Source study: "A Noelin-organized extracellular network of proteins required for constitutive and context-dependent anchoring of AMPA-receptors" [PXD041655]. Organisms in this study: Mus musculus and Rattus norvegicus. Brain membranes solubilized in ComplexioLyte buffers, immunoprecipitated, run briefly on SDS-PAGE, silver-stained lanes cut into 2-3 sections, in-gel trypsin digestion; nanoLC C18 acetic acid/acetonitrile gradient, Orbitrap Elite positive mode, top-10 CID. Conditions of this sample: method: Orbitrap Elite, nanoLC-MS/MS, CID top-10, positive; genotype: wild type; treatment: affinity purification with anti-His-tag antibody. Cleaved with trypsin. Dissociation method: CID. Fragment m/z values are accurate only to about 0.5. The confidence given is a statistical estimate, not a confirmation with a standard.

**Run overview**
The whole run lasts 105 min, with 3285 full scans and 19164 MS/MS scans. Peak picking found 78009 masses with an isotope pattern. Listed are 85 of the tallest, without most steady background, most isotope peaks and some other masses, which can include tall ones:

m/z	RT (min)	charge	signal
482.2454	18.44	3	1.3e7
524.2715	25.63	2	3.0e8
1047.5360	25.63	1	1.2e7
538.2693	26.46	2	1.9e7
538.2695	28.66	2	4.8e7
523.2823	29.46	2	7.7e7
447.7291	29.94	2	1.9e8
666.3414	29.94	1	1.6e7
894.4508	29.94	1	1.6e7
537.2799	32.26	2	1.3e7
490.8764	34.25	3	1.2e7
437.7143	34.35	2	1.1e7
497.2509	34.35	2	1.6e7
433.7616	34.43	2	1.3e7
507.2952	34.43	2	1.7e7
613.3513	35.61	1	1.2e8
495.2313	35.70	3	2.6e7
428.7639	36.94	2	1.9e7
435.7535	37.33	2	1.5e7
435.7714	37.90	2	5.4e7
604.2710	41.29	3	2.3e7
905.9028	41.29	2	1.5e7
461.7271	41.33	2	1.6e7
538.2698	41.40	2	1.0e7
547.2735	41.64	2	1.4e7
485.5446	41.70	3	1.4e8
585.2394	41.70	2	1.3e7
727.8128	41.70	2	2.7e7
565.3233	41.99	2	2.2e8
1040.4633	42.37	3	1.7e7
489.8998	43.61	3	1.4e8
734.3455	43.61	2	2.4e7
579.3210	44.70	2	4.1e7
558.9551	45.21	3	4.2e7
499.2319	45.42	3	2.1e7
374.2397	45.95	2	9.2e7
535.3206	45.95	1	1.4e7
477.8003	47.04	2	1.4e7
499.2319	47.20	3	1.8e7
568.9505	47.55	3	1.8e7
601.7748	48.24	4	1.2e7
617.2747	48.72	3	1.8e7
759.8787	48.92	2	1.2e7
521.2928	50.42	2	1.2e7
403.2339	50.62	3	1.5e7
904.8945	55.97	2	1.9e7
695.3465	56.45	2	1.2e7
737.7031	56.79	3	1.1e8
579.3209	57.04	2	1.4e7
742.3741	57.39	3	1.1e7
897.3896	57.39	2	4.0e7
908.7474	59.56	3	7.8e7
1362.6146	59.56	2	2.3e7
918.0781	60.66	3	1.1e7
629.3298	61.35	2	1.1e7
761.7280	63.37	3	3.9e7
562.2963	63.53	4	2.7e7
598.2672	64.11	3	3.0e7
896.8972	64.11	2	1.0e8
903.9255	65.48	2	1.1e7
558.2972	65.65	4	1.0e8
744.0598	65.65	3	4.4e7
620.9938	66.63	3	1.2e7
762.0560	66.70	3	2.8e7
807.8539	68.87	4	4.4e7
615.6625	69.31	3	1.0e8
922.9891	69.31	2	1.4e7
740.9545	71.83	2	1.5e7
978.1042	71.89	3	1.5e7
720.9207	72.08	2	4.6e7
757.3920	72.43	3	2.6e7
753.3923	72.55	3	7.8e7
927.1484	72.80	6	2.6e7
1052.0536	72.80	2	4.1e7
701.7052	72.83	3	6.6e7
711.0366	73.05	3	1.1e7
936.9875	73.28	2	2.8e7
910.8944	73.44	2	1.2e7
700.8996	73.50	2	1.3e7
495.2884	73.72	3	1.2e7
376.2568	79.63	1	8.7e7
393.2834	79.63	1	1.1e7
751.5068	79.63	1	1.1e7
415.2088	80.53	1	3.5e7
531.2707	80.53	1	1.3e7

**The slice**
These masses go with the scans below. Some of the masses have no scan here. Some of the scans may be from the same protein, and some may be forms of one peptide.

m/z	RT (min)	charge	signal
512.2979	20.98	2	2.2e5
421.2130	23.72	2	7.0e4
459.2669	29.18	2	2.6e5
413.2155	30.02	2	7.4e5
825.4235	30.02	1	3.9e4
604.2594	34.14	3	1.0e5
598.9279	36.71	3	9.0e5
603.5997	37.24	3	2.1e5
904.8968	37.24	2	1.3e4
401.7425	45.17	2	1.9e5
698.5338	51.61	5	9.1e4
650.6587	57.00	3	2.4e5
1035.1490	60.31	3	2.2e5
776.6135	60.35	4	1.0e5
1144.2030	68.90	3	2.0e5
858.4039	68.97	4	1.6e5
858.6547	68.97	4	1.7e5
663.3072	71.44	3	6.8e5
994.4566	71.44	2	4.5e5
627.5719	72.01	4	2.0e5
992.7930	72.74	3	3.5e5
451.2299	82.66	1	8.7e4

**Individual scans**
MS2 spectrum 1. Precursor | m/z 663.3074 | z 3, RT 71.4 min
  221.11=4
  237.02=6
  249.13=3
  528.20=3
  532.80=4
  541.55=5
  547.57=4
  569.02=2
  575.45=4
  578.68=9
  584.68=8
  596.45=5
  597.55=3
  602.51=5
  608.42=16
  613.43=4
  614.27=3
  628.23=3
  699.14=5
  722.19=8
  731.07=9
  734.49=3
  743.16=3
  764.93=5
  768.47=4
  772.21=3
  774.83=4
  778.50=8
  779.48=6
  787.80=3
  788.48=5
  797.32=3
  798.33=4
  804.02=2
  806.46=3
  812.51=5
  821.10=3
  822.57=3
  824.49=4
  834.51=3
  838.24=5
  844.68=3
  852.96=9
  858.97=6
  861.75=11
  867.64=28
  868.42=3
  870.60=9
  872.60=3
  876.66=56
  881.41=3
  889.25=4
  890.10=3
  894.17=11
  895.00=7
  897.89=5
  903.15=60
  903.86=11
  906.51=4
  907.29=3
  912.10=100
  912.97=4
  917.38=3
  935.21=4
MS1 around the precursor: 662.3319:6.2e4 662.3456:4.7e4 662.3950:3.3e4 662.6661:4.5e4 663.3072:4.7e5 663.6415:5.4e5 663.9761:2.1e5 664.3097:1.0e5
Proposed sequence: TFQDDGLGTFQLHYQAF (99%)
Interpreted peaks:
| m/z | ion |
|---|---|
| 237.02 | y2 +AF |
| 528.20 | y4 +YQ |
| 778.50 | y6 +LH |
| 906.51 | y7 +Q |
| 870.60 | y15++ |
| 249.13 | b2 +TF |
| 834.51 | b8 |
| 731.07 | b13++ |
| 876.66 | b15++ +YQ |
| 912.10 | b16++ +A |
| 867.64 | b15-H2O++ |
| 903.15 | b16-H2O++ |
| 221.11 | a2 |
| 722.19 | b13-H2O++ or b13-NH3++ |
| 861.75 | y15-H2O++ or y15-NH3++ |

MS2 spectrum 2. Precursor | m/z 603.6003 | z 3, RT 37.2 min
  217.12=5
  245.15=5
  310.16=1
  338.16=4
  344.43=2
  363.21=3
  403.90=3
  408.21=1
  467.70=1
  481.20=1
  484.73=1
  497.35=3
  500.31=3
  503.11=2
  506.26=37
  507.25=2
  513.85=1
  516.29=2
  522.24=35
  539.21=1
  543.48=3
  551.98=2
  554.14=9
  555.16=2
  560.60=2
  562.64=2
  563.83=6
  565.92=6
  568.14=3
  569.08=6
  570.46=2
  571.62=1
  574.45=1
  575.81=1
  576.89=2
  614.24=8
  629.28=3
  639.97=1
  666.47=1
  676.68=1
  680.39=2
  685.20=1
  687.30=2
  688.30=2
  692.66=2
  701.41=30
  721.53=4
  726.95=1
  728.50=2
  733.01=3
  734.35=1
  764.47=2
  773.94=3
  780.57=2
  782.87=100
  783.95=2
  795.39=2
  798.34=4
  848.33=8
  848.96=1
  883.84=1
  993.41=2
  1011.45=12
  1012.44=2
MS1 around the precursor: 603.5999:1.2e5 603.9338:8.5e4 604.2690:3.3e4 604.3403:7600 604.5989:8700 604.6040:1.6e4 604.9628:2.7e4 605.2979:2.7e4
Proposed sequence: IMYC(pam)TDPGEVEHSTR (90%)
Interpreted peaks:
| m/z | ion |
|---|---|
| 363.21 | y3 +STR |
| 500.31 | y4 +H |
| 629.28 | y5 +E |
| 728.50 | y6 +V |
| 1011.45 | y9 +PGE |
| 506.26 | y9++ |
| 563.83 | y10++ +D |
| 614.24 | y11++ +T |
| 701.41 | y12++ +C(pam) |
| 782.87 | y13++ +Y |
| 522.24 | y13+++ |
| 848.33 | y14++ +M |
| 245.15 | b2 +IM |
| 798.34 | b6 |
| 497.35 | y9-H2O++ |
| 773.94 | y13-H2O++ |
| 217.12 | a2 |
| 1012.44 | y9 13C |

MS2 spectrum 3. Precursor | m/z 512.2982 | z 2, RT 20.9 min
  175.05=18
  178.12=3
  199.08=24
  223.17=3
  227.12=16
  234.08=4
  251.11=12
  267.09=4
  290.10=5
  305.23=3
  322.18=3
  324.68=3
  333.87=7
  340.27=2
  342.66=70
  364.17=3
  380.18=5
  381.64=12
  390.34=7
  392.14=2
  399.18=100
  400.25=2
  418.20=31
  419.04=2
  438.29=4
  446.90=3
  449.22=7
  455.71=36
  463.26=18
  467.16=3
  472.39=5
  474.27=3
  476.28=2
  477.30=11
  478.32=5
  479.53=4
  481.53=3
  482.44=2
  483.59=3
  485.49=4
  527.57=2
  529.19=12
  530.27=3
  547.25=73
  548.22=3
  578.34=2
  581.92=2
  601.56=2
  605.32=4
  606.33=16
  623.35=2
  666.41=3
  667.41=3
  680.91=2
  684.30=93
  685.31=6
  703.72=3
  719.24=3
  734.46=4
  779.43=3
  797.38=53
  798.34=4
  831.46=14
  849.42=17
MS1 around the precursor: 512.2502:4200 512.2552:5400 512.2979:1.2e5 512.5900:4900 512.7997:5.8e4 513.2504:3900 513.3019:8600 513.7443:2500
Proposed sequence: LLLHEKDR (99%)
Interpreted peaks:
| m/z | ion |
|---|---|
| 175.05 | y1 +R |
| 290.10 | y2 +D |
| 418.20 | y3 +K |
| 547.25 | y4 +E |
| 684.30 | y5 +H |
| 342.66 | y5++ |
| 797.38 | y6 +L |
| 399.18 | y6++ |
| 455.71 | y7++ +L |
| 227.12 | b2 +LL |
| 340.27 | b3 +L |
| 477.30 | b4 +H |
| 606.33 | b5 +E |
| 734.46 | b6 +K |
| 849.42 | b7 +D |
| 529.19 | y4-H2O |
| 779.43 | y6-H2O |
| 322.18 | b3-H2O |
| 831.46 | b7-H2O |
| 199.08 | a2 |
| 578.34 | a5 |
| 419.04 | y3 13C |
| 478.32 | b4 13C |
| 548.22 | y4 13C |
| 685.31 | y5 13C |
| 798.34 | y6 13C |

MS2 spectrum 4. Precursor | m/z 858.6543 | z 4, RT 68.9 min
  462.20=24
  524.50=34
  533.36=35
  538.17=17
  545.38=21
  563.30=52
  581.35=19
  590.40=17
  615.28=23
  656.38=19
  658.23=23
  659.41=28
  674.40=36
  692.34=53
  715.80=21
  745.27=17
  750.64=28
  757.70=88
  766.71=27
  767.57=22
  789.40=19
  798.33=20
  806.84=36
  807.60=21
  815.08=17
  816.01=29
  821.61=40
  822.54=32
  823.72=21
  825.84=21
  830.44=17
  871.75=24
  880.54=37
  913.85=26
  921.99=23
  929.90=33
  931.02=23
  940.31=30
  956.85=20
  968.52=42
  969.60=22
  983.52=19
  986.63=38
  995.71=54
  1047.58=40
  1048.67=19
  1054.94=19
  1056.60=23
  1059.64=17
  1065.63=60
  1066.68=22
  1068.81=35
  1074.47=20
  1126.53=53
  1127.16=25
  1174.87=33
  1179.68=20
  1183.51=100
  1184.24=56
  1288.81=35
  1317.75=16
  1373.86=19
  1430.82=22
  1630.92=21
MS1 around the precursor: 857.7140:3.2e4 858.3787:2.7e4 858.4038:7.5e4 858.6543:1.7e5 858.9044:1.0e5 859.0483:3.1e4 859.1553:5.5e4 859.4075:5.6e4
Proposed sequence: LPLMYSHPYSQITVETEFDNPIYETGETR as its M+1 isotope (98%)
Interpreted peaks:
| m/z | ion |
|---|---|
| 462.20 | y4 |
| 563.30 | y5 +T |
| 692.34 | y6 +E |
| 968.52 | y8 +IY |
| 1065.63 | y9 +P |
| 533.36 | y9++ |
| 1179.68 | y10 +N |
| 1317.75 | b11 |
| 659.41 | b11++ |
| 1430.82 | b12 +I |
| 715.80 | b12++ |
| 766.71 | b13++ +T |
| 1630.92 | b14 +V |
| 816.01 | b14++ |
| 880.54 | b15++ +E |
| 995.71 | b17++ +TE |
| 1126.53 | b19++ +FD |
| 1183.51 | b20++ +N |
| 1288.81 | b22++ +PI |
| 545.38 | y5-H2O |
| 871.75 | b15-H2O++ |
| 921.99 | b16-H2O++ |
| 986.63 | b17-H2O++ |
| 590.40 | y10++ or a5 |
| 1074.47 | y27+++ or a9 |
| 969.60 | y8 13C |
| 1066.68 | y9 13C |

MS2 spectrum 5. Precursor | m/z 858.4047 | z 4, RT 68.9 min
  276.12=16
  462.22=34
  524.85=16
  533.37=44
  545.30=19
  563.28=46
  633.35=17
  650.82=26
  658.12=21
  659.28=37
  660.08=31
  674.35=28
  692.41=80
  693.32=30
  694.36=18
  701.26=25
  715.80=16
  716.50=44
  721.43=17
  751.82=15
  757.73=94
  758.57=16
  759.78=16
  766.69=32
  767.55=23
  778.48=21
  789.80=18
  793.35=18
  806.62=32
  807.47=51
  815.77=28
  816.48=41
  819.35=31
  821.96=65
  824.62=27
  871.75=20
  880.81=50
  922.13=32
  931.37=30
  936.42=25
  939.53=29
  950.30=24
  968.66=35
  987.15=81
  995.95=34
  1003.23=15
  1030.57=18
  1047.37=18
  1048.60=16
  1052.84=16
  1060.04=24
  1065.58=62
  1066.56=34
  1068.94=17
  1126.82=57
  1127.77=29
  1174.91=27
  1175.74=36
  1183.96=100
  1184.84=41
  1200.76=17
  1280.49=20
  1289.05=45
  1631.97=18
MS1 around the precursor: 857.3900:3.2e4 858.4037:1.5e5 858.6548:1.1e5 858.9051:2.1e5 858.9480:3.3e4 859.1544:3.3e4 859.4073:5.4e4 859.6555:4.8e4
Proposed sequence: LPLMYSHPYSQITVETEFDNPIYETGETR (99%)
Interpreted peaks:
| m/z | ion |
|---|---|
| 276.12 | y2 +TR |
| 462.22 | y4 +GE |
| 563.28 | y5 +T |
| 692.41 | y6 +E |
| 968.66 | y8 +IY |
| 1065.58 | y9 +P |
| 533.37 | y9++ |
| 721.43 | y12++ +FDN |
| 950.30 | y16++ |
| 939.53 | b8 |
| 659.28 | b11++ +YSQ |
| 715.80 | b12++ +I |
| 766.69 | b13++ +T |
| 815.77 | b14++ +V |
| 880.81 | b15++ +E |
| 931.37 | b16++ +T |
| 995.95 | b17++ +E |
| 1068.94 | b18++ +F |
| 1126.82 | b19++ +D |
| 1183.96 | b20++ +N |
| 1289.05 | b22++ +PI |
| 545.30 | y5-H2O |
| 674.35 | y6-H2O |
| 922.13 | b16-H2O++ |
| 1060.04 | b18-H2O++ |
| 693.32 | y6 13C |
| 1066.56 | y9 13C |

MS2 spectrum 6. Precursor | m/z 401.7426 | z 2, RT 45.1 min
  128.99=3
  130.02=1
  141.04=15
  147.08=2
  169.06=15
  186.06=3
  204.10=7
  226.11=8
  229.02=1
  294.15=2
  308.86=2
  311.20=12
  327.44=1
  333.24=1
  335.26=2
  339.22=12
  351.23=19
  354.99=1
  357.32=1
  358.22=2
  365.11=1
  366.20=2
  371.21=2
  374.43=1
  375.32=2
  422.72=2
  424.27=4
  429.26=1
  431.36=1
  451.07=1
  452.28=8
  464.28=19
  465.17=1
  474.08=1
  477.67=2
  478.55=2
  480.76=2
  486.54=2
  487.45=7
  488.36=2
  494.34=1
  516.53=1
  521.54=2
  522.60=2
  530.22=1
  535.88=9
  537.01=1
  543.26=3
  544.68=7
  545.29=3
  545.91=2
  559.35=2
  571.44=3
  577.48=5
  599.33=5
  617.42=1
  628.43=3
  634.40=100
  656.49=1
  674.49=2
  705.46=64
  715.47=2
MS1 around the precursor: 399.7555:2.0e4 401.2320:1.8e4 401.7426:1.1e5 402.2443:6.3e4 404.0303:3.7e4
Proposed sequence: PAGLIFGK (99%)
Interpreted peaks:
| m/z | ion |
|---|---|
| 147.08 | y1 +K |
| 204.10 | y2 +G |
| 351.23 | y3 +F |
| 464.28 | y4 +I |
| 577.48 | y5 +L |
| 634.40 | y6 +G |
| 705.46 | y7 +A |
| 169.06 | b2 +PA |
| 226.11 | b3 +G |
| 339.22 | b4 +L |
| 452.28 | b5 +I |
| 599.33 | b6 +F |
| 186.06 | y2-H2O |
| 141.04 | a2 |
| 311.20 | a4 |
| 424.27 | a5 |
| 571.44 | a6 |
| 628.43 | a7 |
| 465.17 | y4 13C |

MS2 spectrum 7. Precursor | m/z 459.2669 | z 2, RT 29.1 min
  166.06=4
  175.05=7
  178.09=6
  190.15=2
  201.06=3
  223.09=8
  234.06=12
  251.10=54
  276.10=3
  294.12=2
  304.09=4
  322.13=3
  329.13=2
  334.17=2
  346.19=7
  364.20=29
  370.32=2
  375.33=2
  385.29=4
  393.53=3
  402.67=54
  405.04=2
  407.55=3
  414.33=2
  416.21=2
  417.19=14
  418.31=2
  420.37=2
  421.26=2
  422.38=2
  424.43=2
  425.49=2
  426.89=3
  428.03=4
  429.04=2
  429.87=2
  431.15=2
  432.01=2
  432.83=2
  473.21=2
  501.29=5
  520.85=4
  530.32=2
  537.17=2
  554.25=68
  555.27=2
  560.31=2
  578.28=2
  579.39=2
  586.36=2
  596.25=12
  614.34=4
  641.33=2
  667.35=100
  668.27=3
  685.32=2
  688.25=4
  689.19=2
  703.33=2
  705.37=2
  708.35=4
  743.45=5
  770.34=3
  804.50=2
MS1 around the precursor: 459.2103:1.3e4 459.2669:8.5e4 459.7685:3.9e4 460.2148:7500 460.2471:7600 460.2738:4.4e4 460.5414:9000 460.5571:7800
Proposed sequence: LHLHLER (99%)
Interpreted peaks:
| m/z | ion |
|---|---|
| 175.05 | y1 +R |
| 304.09 | y2 +E |
| 417.19 | y3 +L |
| 554.25 | y4 +H |
| 667.35 | y5 +L |
| 334.17 | y5++ |
| 804.50 | y6 +H |
| 402.67 | y6++ |
| 251.10 | b2 +LH |
| 364.20 | b3 +L |
| 501.29 | b4 +H |
| 614.34 | b5 +L |
| 743.45 | b6 +E |
| 234.06 | b2-NH3 |
| 346.19 | b3-H2O |
| 596.25 | b5-H2O |
| 223.09 | a2 |
| 418.31 | y3 13C |
| 555.27 | y4 13C |
| 668.27 | y5 13C |

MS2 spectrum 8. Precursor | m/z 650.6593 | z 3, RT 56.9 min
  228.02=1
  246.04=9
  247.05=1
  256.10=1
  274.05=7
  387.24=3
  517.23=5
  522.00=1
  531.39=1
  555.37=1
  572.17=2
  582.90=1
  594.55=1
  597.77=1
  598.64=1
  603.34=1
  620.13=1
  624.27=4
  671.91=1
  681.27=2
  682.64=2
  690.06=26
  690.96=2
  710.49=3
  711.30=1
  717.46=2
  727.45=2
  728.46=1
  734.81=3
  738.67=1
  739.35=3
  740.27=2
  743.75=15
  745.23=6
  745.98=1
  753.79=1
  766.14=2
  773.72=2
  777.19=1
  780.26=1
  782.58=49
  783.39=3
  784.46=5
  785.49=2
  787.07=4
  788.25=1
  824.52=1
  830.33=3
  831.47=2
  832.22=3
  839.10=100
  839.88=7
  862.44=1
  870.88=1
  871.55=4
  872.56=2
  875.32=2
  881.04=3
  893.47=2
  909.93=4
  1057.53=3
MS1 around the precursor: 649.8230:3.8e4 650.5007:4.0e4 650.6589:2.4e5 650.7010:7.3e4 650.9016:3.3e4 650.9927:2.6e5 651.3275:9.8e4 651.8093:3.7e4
Proposed sequence: C(cam)ILGQPSHWSGPLPIC(cam)K (99%)
Interpreted peaks:
| m/z | ion |
|---|---|
| 517.23 | y4 |
| 727.45 | y6 +PL |
| 784.46 | y7 +G |
| 871.55 | y8 +S |
| 1057.53 | y9 +W |
| 690.06 | y12++ +PSH |
| 782.58 | y14++ +GQ |
| 839.10 | y15++ +L |
| 274.05 | b2 +C(cam)I |
| 387.24 | b3 +L |
| 572.17 | b5 +GQ |
| 710.49 | y6-NH3 |
| 739.35 | b7-NH3 |
| 246.04 | a2 |
| 711.30 | y6-NH3 13C |
| 740.27 | b7-NH3 13C |
| 785.49 | y7 13C |
| 872.56 | y8 13C |

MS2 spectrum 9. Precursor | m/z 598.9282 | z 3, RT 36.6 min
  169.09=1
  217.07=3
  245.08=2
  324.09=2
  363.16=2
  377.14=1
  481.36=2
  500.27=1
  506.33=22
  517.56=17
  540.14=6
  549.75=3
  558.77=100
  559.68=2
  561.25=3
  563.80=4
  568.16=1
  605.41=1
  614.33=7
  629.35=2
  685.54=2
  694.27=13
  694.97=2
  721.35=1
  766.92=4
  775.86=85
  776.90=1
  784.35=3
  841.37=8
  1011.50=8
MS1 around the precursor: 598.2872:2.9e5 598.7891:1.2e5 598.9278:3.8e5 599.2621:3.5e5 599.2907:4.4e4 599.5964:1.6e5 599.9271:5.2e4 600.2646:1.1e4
Against scan 2, this peptide measures about 14.02 Da lighter. Shared peaks include that scan's y3, y4, y5, y9, y9++, y10++ and y11++. Shifted by that mass, divided by the ion's charge: scan 2's b6 to 784.35, y12++ to 694.27, y13++ to 775.86, y13+++ to 517.56, y14++ to 841.37.
Proposed sequence: IMYC(cam)TDPGEVEHSTR (99%)
Interpreted peaks:
| m/z | ion |
|---|---|
| 363.16 | y3 +STR |
| 500.27 | y4 +H |
| 629.35 | y5 +E |
| 1011.50 | y9 |
| 506.33 | y9++ |
| 563.80 | y10++ +D |
| 614.33 | y11++ +T |
| 694.27 | y12++ +C(cam) |
| 775.86 | y13++ +Y |
| 517.56 | y13+++ |
| 841.37 | y14++ +M |
| 561.25 | y14+++ |
| 784.35 | b6 |
| 685.54 | y12-H2O++ |
| 766.92 | y13-H2O++ |
| 217.07 | a2 |
| 540.14 | a4 |

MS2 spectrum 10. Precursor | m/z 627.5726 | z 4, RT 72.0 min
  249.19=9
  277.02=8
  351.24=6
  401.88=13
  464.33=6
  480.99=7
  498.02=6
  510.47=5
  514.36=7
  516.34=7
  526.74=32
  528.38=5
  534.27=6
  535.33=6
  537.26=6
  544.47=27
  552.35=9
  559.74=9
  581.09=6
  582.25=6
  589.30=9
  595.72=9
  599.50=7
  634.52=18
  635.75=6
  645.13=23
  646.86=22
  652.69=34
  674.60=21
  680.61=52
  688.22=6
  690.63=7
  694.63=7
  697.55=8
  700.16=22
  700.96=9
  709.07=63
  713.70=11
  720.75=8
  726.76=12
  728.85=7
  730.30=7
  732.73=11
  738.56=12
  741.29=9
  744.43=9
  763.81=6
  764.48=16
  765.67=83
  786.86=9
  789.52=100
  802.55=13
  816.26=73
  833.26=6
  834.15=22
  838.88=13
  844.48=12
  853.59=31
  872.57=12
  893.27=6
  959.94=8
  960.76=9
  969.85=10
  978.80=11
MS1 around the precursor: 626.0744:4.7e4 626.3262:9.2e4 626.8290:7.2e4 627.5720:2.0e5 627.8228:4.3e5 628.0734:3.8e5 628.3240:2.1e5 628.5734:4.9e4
Against scan 6, the neutral mass is about 1704.79 Da heavier. Shared peaks include scan 6's y3, y4 and y6.
Proposed sequence: LYSSTPDLTIQFHSDPAGLIFGK (99%)
Interpreted peaks:
| m/z | ion |
|---|---|
| 351.24 | y3 +FGK |
| 464.33 | y4 +I |
| 634.52 | y6 +GL |
| 802.55 | y8 +PA |
| 401.88 | y8++ |
| 645.13 | y12++ |
| 709.07 | y13++ +Q |
| 765.67 | y14++ +I |
| 816.26 | y15++ +T |
| 872.57 | y16++ +L |
| 978.80 | y18++ +PD |
| 552.35 | b5 |
| 764.48 | b7 +PD |
| 853.59 | b15++ |
| 534.27 | b5-H2O |
| 844.48 | b15-H2O++ |
| 249.19 | a2 |

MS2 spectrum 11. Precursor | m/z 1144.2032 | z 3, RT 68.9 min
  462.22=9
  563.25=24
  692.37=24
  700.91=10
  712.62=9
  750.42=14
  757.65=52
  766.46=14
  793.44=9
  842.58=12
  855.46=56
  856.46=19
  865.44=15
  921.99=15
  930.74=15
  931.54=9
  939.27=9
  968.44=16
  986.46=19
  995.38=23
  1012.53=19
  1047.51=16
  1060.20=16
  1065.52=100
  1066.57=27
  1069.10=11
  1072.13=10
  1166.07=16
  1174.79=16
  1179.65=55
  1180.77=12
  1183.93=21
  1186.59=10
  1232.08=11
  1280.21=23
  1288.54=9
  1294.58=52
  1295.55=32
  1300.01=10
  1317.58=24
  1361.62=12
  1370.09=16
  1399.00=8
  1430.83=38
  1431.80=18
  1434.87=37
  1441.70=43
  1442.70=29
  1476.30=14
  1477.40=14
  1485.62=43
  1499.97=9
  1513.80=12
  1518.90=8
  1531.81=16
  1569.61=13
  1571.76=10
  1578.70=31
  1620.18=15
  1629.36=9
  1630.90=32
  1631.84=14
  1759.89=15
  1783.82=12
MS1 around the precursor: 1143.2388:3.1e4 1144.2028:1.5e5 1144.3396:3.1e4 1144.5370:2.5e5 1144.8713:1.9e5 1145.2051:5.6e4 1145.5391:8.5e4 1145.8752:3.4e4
Same neutral mass as scan 5, at another charge and at about the same time. Recurring here: scan 5's b13++, b18++, b20++, y4, y5, y6, y8 and y9.
Proposed sequence: LPLMYSHPYSQITVETEFDNPIYETGETR (99%)
Interpreted peaks:
| m/z | ion |
|---|---|
| 462.22 | y4 |
| 563.25 | y5 +T |
| 692.37 | y6 +E |
| 855.46 | y7 +Y |
| 968.44 | y8 +I |
| 1065.52 | y9 +P |
| 1179.65 | y10 +N |
| 1294.58 | y11 +D |
| 1441.70 | y12 +F |
| 842.58 | b7 |
| 1317.58 | b11 |
| 1430.83 | b12 +I |
| 1531.81 | b13 +T |
| 766.46 | b13++ |
| 1630.90 | b14 +V |
| 1759.89 | b15 +E |
| 995.38 | b17++ +TE |
| 1069.10 | b18++ +F |
| 1183.93 | b20++ +DN |
| 1232.08 | b21++ +P |
| 1288.54 | b22++ +I |
| 1370.09 | b23++ +Y |
| 1434.87 | b24++ +E |
| 1485.62 | b25++ +T |
| 1578.70 | b27++ +GE |
| 1047.51 | y9-H2O |
| 1783.82 | y15-NH3 |
| 921.99 | b16-H2O++ |
| 1060.20 | b18-H2O++ |
| 1174.79 | b20-H2O++ |
| 1476.30 | b25-H2O++ |
| 1513.80 | b13-H2O or b26++ |
| 856.46 | y7 13C |
| 1066.57 | y9 13C |
| 1180.77 | y10 13C |
| 1295.55 | y11 13C |
| 1431.80 | b12 13C |
| 1442.70 | y12 13C |
| 1631.84 | b14 13C |

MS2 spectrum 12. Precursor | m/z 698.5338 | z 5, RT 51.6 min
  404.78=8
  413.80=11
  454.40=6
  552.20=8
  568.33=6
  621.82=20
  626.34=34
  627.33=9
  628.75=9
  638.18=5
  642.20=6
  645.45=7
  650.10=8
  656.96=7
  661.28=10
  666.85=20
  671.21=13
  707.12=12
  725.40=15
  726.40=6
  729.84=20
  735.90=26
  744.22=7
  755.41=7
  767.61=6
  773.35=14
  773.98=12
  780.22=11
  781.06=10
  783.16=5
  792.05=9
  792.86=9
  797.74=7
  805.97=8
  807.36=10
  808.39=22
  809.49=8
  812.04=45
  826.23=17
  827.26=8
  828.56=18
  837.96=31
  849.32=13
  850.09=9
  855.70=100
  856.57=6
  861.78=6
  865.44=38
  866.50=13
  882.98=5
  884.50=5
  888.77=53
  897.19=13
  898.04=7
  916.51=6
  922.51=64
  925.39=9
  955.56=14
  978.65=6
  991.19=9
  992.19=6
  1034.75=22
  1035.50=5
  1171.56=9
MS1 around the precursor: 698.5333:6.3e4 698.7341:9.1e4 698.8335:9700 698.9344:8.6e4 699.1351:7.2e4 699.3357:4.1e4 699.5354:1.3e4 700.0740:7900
Proposed sequence: RPDAGEVTVMDLHSGGVAHFHC(cam)HLGYELQGAK (99%)
Interpreted peaks:
| m/z | ion |
|---|---|
| 645.45 | y6 |
| 808.39 | y7 +Y |
| 865.44 | y8 +G |
| 978.65 | y9 +L |
| 884.50 | y15++ |
| 991.19 | y18++ +GGV |
| 661.28 | y18+++ |
| 1034.75 | y19++ +S |
| 735.90 | y20+++ +H |
| 855.70 | y23+++ +MDL |
| 888.77 | y24+++ +V |
| 922.51 | y25+++ +T |
| 626.34 | b6 |
| 725.40 | b7 +V |
| 413.80 | b8++ +T |
| 925.39 | b9 +V |
| 1171.56 | b11 +MD |
| 812.04 | b16++ |
| 897.19 | b18++ +VA |
| 837.96 | b23+++ |
| 404.78 | y7++ or b8-H2O++ |
| 726.40 | b7 13C |
| 809.49 | y7 13C |
| 866.50 | y8 13C |

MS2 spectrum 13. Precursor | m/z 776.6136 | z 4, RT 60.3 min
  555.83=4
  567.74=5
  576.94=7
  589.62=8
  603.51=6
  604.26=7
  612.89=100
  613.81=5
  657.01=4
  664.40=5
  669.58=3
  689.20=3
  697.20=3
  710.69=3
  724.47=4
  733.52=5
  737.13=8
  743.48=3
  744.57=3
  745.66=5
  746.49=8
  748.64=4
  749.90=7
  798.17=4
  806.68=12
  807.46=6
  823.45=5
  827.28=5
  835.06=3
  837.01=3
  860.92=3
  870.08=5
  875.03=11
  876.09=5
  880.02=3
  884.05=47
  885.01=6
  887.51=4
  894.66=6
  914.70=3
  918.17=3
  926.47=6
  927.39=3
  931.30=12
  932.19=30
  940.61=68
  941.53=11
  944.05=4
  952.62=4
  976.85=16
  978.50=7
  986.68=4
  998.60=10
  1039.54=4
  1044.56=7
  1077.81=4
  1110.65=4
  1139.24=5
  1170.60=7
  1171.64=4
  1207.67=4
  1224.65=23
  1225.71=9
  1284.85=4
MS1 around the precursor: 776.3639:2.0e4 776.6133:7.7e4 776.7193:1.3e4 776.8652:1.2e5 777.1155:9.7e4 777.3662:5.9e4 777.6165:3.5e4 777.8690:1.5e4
Proposed sequence: LPHC(cam)VSEESLAC(cam)DNPGLPENGYQILYK (99%)
Interpreted peaks:
| m/z | ion |
|---|---|
| 664.40 | y5 |
| 998.60 | y8 +NGY |
| 1224.65 | y10 +PE |
| 746.49 | y13++ +PGL |
| 976.85 | y17++ |
| 823.45 | b7 |
| 1039.54 | b9 +ES |
| 806.68 | b14++ |
| 884.05 | b16++ +PG |
| 940.61 | b17++ +L |
| 875.03 | b16-H2O++ |
| 931.30 | b17-H2O++ |
| 1225.71 | y10 13C |

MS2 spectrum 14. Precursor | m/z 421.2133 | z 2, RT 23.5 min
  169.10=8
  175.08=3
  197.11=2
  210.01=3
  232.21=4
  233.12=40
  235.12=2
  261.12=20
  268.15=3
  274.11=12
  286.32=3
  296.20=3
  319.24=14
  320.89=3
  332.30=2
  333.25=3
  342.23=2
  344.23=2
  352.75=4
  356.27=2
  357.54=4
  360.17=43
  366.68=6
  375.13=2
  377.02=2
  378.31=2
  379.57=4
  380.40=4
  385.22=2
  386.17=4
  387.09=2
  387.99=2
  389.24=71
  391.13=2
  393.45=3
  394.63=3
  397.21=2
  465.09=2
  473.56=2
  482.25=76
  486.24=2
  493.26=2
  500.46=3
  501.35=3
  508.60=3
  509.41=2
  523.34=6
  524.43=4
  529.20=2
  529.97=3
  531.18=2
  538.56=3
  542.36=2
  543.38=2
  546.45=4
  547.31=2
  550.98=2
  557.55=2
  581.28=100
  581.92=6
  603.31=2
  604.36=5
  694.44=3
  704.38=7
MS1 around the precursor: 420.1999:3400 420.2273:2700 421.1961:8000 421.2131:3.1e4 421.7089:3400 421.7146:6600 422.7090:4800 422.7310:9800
Proposed sequence: M(ox)IVYSGR (99%)
Interpreted peaks:
| m/z | ion |
|---|---|
| 175.08 | y1 +R |
| 232.21 | y2 +G |
| 319.24 | y3 +S |
| 482.25 | y4 +Y |
| 581.28 | y5 +V |
| 694.44 | y6 +I |
| 261.12 | b2 +M(ox)I |
| 360.17 | b3 +V |
| 523.34 | b4 +Y |
| 342.23 | b3-H2O |
| 233.12 | a2 |
| 332.30 | a3 |

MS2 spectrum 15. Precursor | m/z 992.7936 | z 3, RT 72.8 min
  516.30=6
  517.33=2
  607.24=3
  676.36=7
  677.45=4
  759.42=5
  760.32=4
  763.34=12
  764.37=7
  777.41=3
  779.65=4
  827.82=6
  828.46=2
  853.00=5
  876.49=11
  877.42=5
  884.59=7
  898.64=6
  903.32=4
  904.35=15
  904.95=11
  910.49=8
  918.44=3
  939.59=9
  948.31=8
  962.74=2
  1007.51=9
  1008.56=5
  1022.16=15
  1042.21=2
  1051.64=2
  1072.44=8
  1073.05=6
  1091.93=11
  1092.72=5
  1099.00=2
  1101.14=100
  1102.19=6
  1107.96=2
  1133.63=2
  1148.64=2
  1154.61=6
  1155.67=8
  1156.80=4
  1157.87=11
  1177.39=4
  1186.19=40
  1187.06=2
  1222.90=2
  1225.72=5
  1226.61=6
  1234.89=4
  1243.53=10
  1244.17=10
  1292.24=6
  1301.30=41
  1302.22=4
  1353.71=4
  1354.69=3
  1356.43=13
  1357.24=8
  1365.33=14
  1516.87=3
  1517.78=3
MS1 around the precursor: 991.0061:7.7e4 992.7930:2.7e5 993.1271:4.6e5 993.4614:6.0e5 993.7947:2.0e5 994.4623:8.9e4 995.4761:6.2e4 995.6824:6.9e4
Proposed sequence: TFQDDGLGTFQLHYQAFMLSC(cam)PFPR (99%)
Interpreted peaks:
| m/z | ion |
|---|---|
| 516.30 | y4 |
| 676.36 | y5 +C(cam) |
| 763.34 | y6 +S |
| 876.49 | y7 +L |
| 1007.51 | y8 +M |
| 1154.61 | y9 +F |
| 1225.72 | y10 +A |
| 1353.71 | y11 +Q |
| 1516.87 | y12 +Y |
| 948.31 | y15++ +QLH |
| 1072.44 | y17++ +TF |
| 1243.53 | y21++ |
| 607.24 | b5 |
| 777.41 | b7 +GL |
| 918.44 | b9-NH3 |
| 517.33 | y4 13C |
| 764.37 | y6 13C |
| 877.42 | y7 13C |
| 1008.56 | y8 13C |
| 1354.69 | y11 13C |
| 1517.78 | y12 13C |

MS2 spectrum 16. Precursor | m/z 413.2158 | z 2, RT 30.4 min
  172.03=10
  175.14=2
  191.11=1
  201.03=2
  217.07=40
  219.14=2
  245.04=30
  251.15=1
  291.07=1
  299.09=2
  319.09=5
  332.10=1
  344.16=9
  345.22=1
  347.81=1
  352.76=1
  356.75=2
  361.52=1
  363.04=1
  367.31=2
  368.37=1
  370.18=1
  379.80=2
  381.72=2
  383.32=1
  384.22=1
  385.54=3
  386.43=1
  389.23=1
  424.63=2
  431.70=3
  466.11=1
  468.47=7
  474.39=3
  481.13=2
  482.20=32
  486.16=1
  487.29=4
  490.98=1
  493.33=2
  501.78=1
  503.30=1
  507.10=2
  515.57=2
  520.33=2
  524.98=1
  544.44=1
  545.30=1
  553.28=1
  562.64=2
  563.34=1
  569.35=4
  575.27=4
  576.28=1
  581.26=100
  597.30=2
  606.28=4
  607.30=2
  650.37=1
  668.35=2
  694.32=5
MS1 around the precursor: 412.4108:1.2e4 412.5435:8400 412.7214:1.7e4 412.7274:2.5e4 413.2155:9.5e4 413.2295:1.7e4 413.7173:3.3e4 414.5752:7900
Relative to scan 14, this peptide measures about 16.00 Da lighter. The peaks in common include that scan's y3, y4, y5 and y6. Shifted by that mass: that scan's b2 to 245.04, b3 to 344.16.
Proposed sequence: MIVYSGR (98%)
Interpreted peaks:
| m/z | ion |
|---|---|
| 319.09 | y3 +SGR |
| 482.20 | y4 +Y |
| 581.26 | y5 +V |
| 694.32 | y6 +I |
| 245.04 | b2 +MI |
| 344.16 | b3 +V |
| 217.07 | a2 |

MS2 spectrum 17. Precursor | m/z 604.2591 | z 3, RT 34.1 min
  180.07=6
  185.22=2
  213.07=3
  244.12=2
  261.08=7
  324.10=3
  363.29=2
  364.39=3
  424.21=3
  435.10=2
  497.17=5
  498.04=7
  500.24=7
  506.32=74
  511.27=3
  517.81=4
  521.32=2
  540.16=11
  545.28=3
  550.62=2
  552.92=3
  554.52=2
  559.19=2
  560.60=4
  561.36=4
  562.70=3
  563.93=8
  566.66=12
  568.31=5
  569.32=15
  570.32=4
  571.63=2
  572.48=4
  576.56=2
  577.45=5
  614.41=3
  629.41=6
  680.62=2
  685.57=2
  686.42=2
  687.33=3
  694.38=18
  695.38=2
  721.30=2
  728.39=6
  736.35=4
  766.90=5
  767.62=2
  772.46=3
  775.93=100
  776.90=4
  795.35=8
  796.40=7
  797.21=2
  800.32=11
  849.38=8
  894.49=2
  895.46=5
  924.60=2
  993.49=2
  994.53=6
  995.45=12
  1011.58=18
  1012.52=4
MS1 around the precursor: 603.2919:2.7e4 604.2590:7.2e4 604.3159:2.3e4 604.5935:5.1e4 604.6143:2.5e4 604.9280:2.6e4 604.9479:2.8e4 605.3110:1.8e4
Relative to scan 9, the neutral mass is about 15.99 Da heavier. Recurring here: scan 9's y4, y5, y9, y9++, y10++, y11++, y12++ and y13++. Moved by the same mass, divided by the ion's charge: that scan's b6 to 800.32, y14++ to 849.38, y14+++ to 566.66.
Proposed sequence: IM(ox)YC(cam)TDPGEVEHSTR (99%)
Interpreted peaks:
| m/z | ion |
|---|---|
| 363.29 | y3 +STR |
| 500.24 | y4 +H |
| 629.41 | y5 +E |
| 728.39 | y6 +V |
| 1011.58 | y9 +PGE |
| 506.32 | y9++ |
| 563.93 | y10++ +D |
| 614.41 | y11++ +T |
| 694.38 | y12++ +C(cam) |
| 775.93 | y13++ +Y |
| 849.38 | y14++ +M(ox) |
| 566.66 | y14+++ |
| 261.08 | b2 +IM(ox) |
| 424.21 | b3 +Y |
| 800.32 | b6 +C(cam)TD |
| 1012.52 | y9 13C |

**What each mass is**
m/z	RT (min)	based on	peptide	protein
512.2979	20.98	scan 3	LLLHEKDR	Sez6l
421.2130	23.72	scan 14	M(ox)IVYSGR	Sez6l
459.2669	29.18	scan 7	LHLHLER	Sez6l
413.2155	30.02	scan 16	MIVYSGR	Sez6l
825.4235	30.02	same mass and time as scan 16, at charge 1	MIVYSGR	Sez6l
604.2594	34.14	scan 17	IM(ox)YC(cam)TDPGEVEHSTR	Sez6l
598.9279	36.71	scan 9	IMYC(cam)TDPGEVEHSTR	Sez6l
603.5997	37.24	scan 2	IMYC(pam)TDPGEVEHSTR	Sez6l
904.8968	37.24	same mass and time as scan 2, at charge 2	IMYC(pam)TDPGEVEHSTR	Sez6l
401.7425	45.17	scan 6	PAGLIFGK	Sez6l
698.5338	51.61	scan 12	RPDAGEVTVMDLHSGGVAHFHC(cam)HLGYELQGAK	Sez6l
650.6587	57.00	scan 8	C(cam)ILGQPSHWSGPLPIC(cam)K	Sez6l
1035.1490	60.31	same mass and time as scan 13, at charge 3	LPHC(cam)VSEESLAC(cam)DNPGLPENGYQILYK	Sez6l
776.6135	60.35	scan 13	LPHC(cam)VSEESLAC(cam)DNPGLPENGYQILYK	Sez6l
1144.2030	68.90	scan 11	LPLMYSHPYSQITVETEFDNPIYETGETR	Sez6l
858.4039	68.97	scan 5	LPLMYSHPYSQITVETEFDNPIYETGETR	Sez6l
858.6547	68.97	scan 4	LPLMYSHPYSQITVETEFDNPIYETGETR as its M+1 isotope	Sez6l
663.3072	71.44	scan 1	TFQDDGLGTFQLHYQAF	Sez6l
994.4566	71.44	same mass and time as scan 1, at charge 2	TFQDDGLGTFQLHYQAF	Sez6l
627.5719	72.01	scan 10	LYSSTPDLTIQFHSDPAGLIFGK	Sez6l
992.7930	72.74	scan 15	TFQDDGLGTFQLHYQAFMLSC(cam)PFPR	Sez6l
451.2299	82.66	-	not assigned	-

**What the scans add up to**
- Scans 1, 2, 3, 4, 5, 6, 7, 8, 9, 10, 11, 12, 13, 14, 15, 16 and 17: 12 peptides of Seizure 6-like protein (Sez6l, Q6P1D5). These scans cover residues 313-369, 431-452, 646-668, 743-757, 802-828, 855-871 and 929-957 of its 963 residues.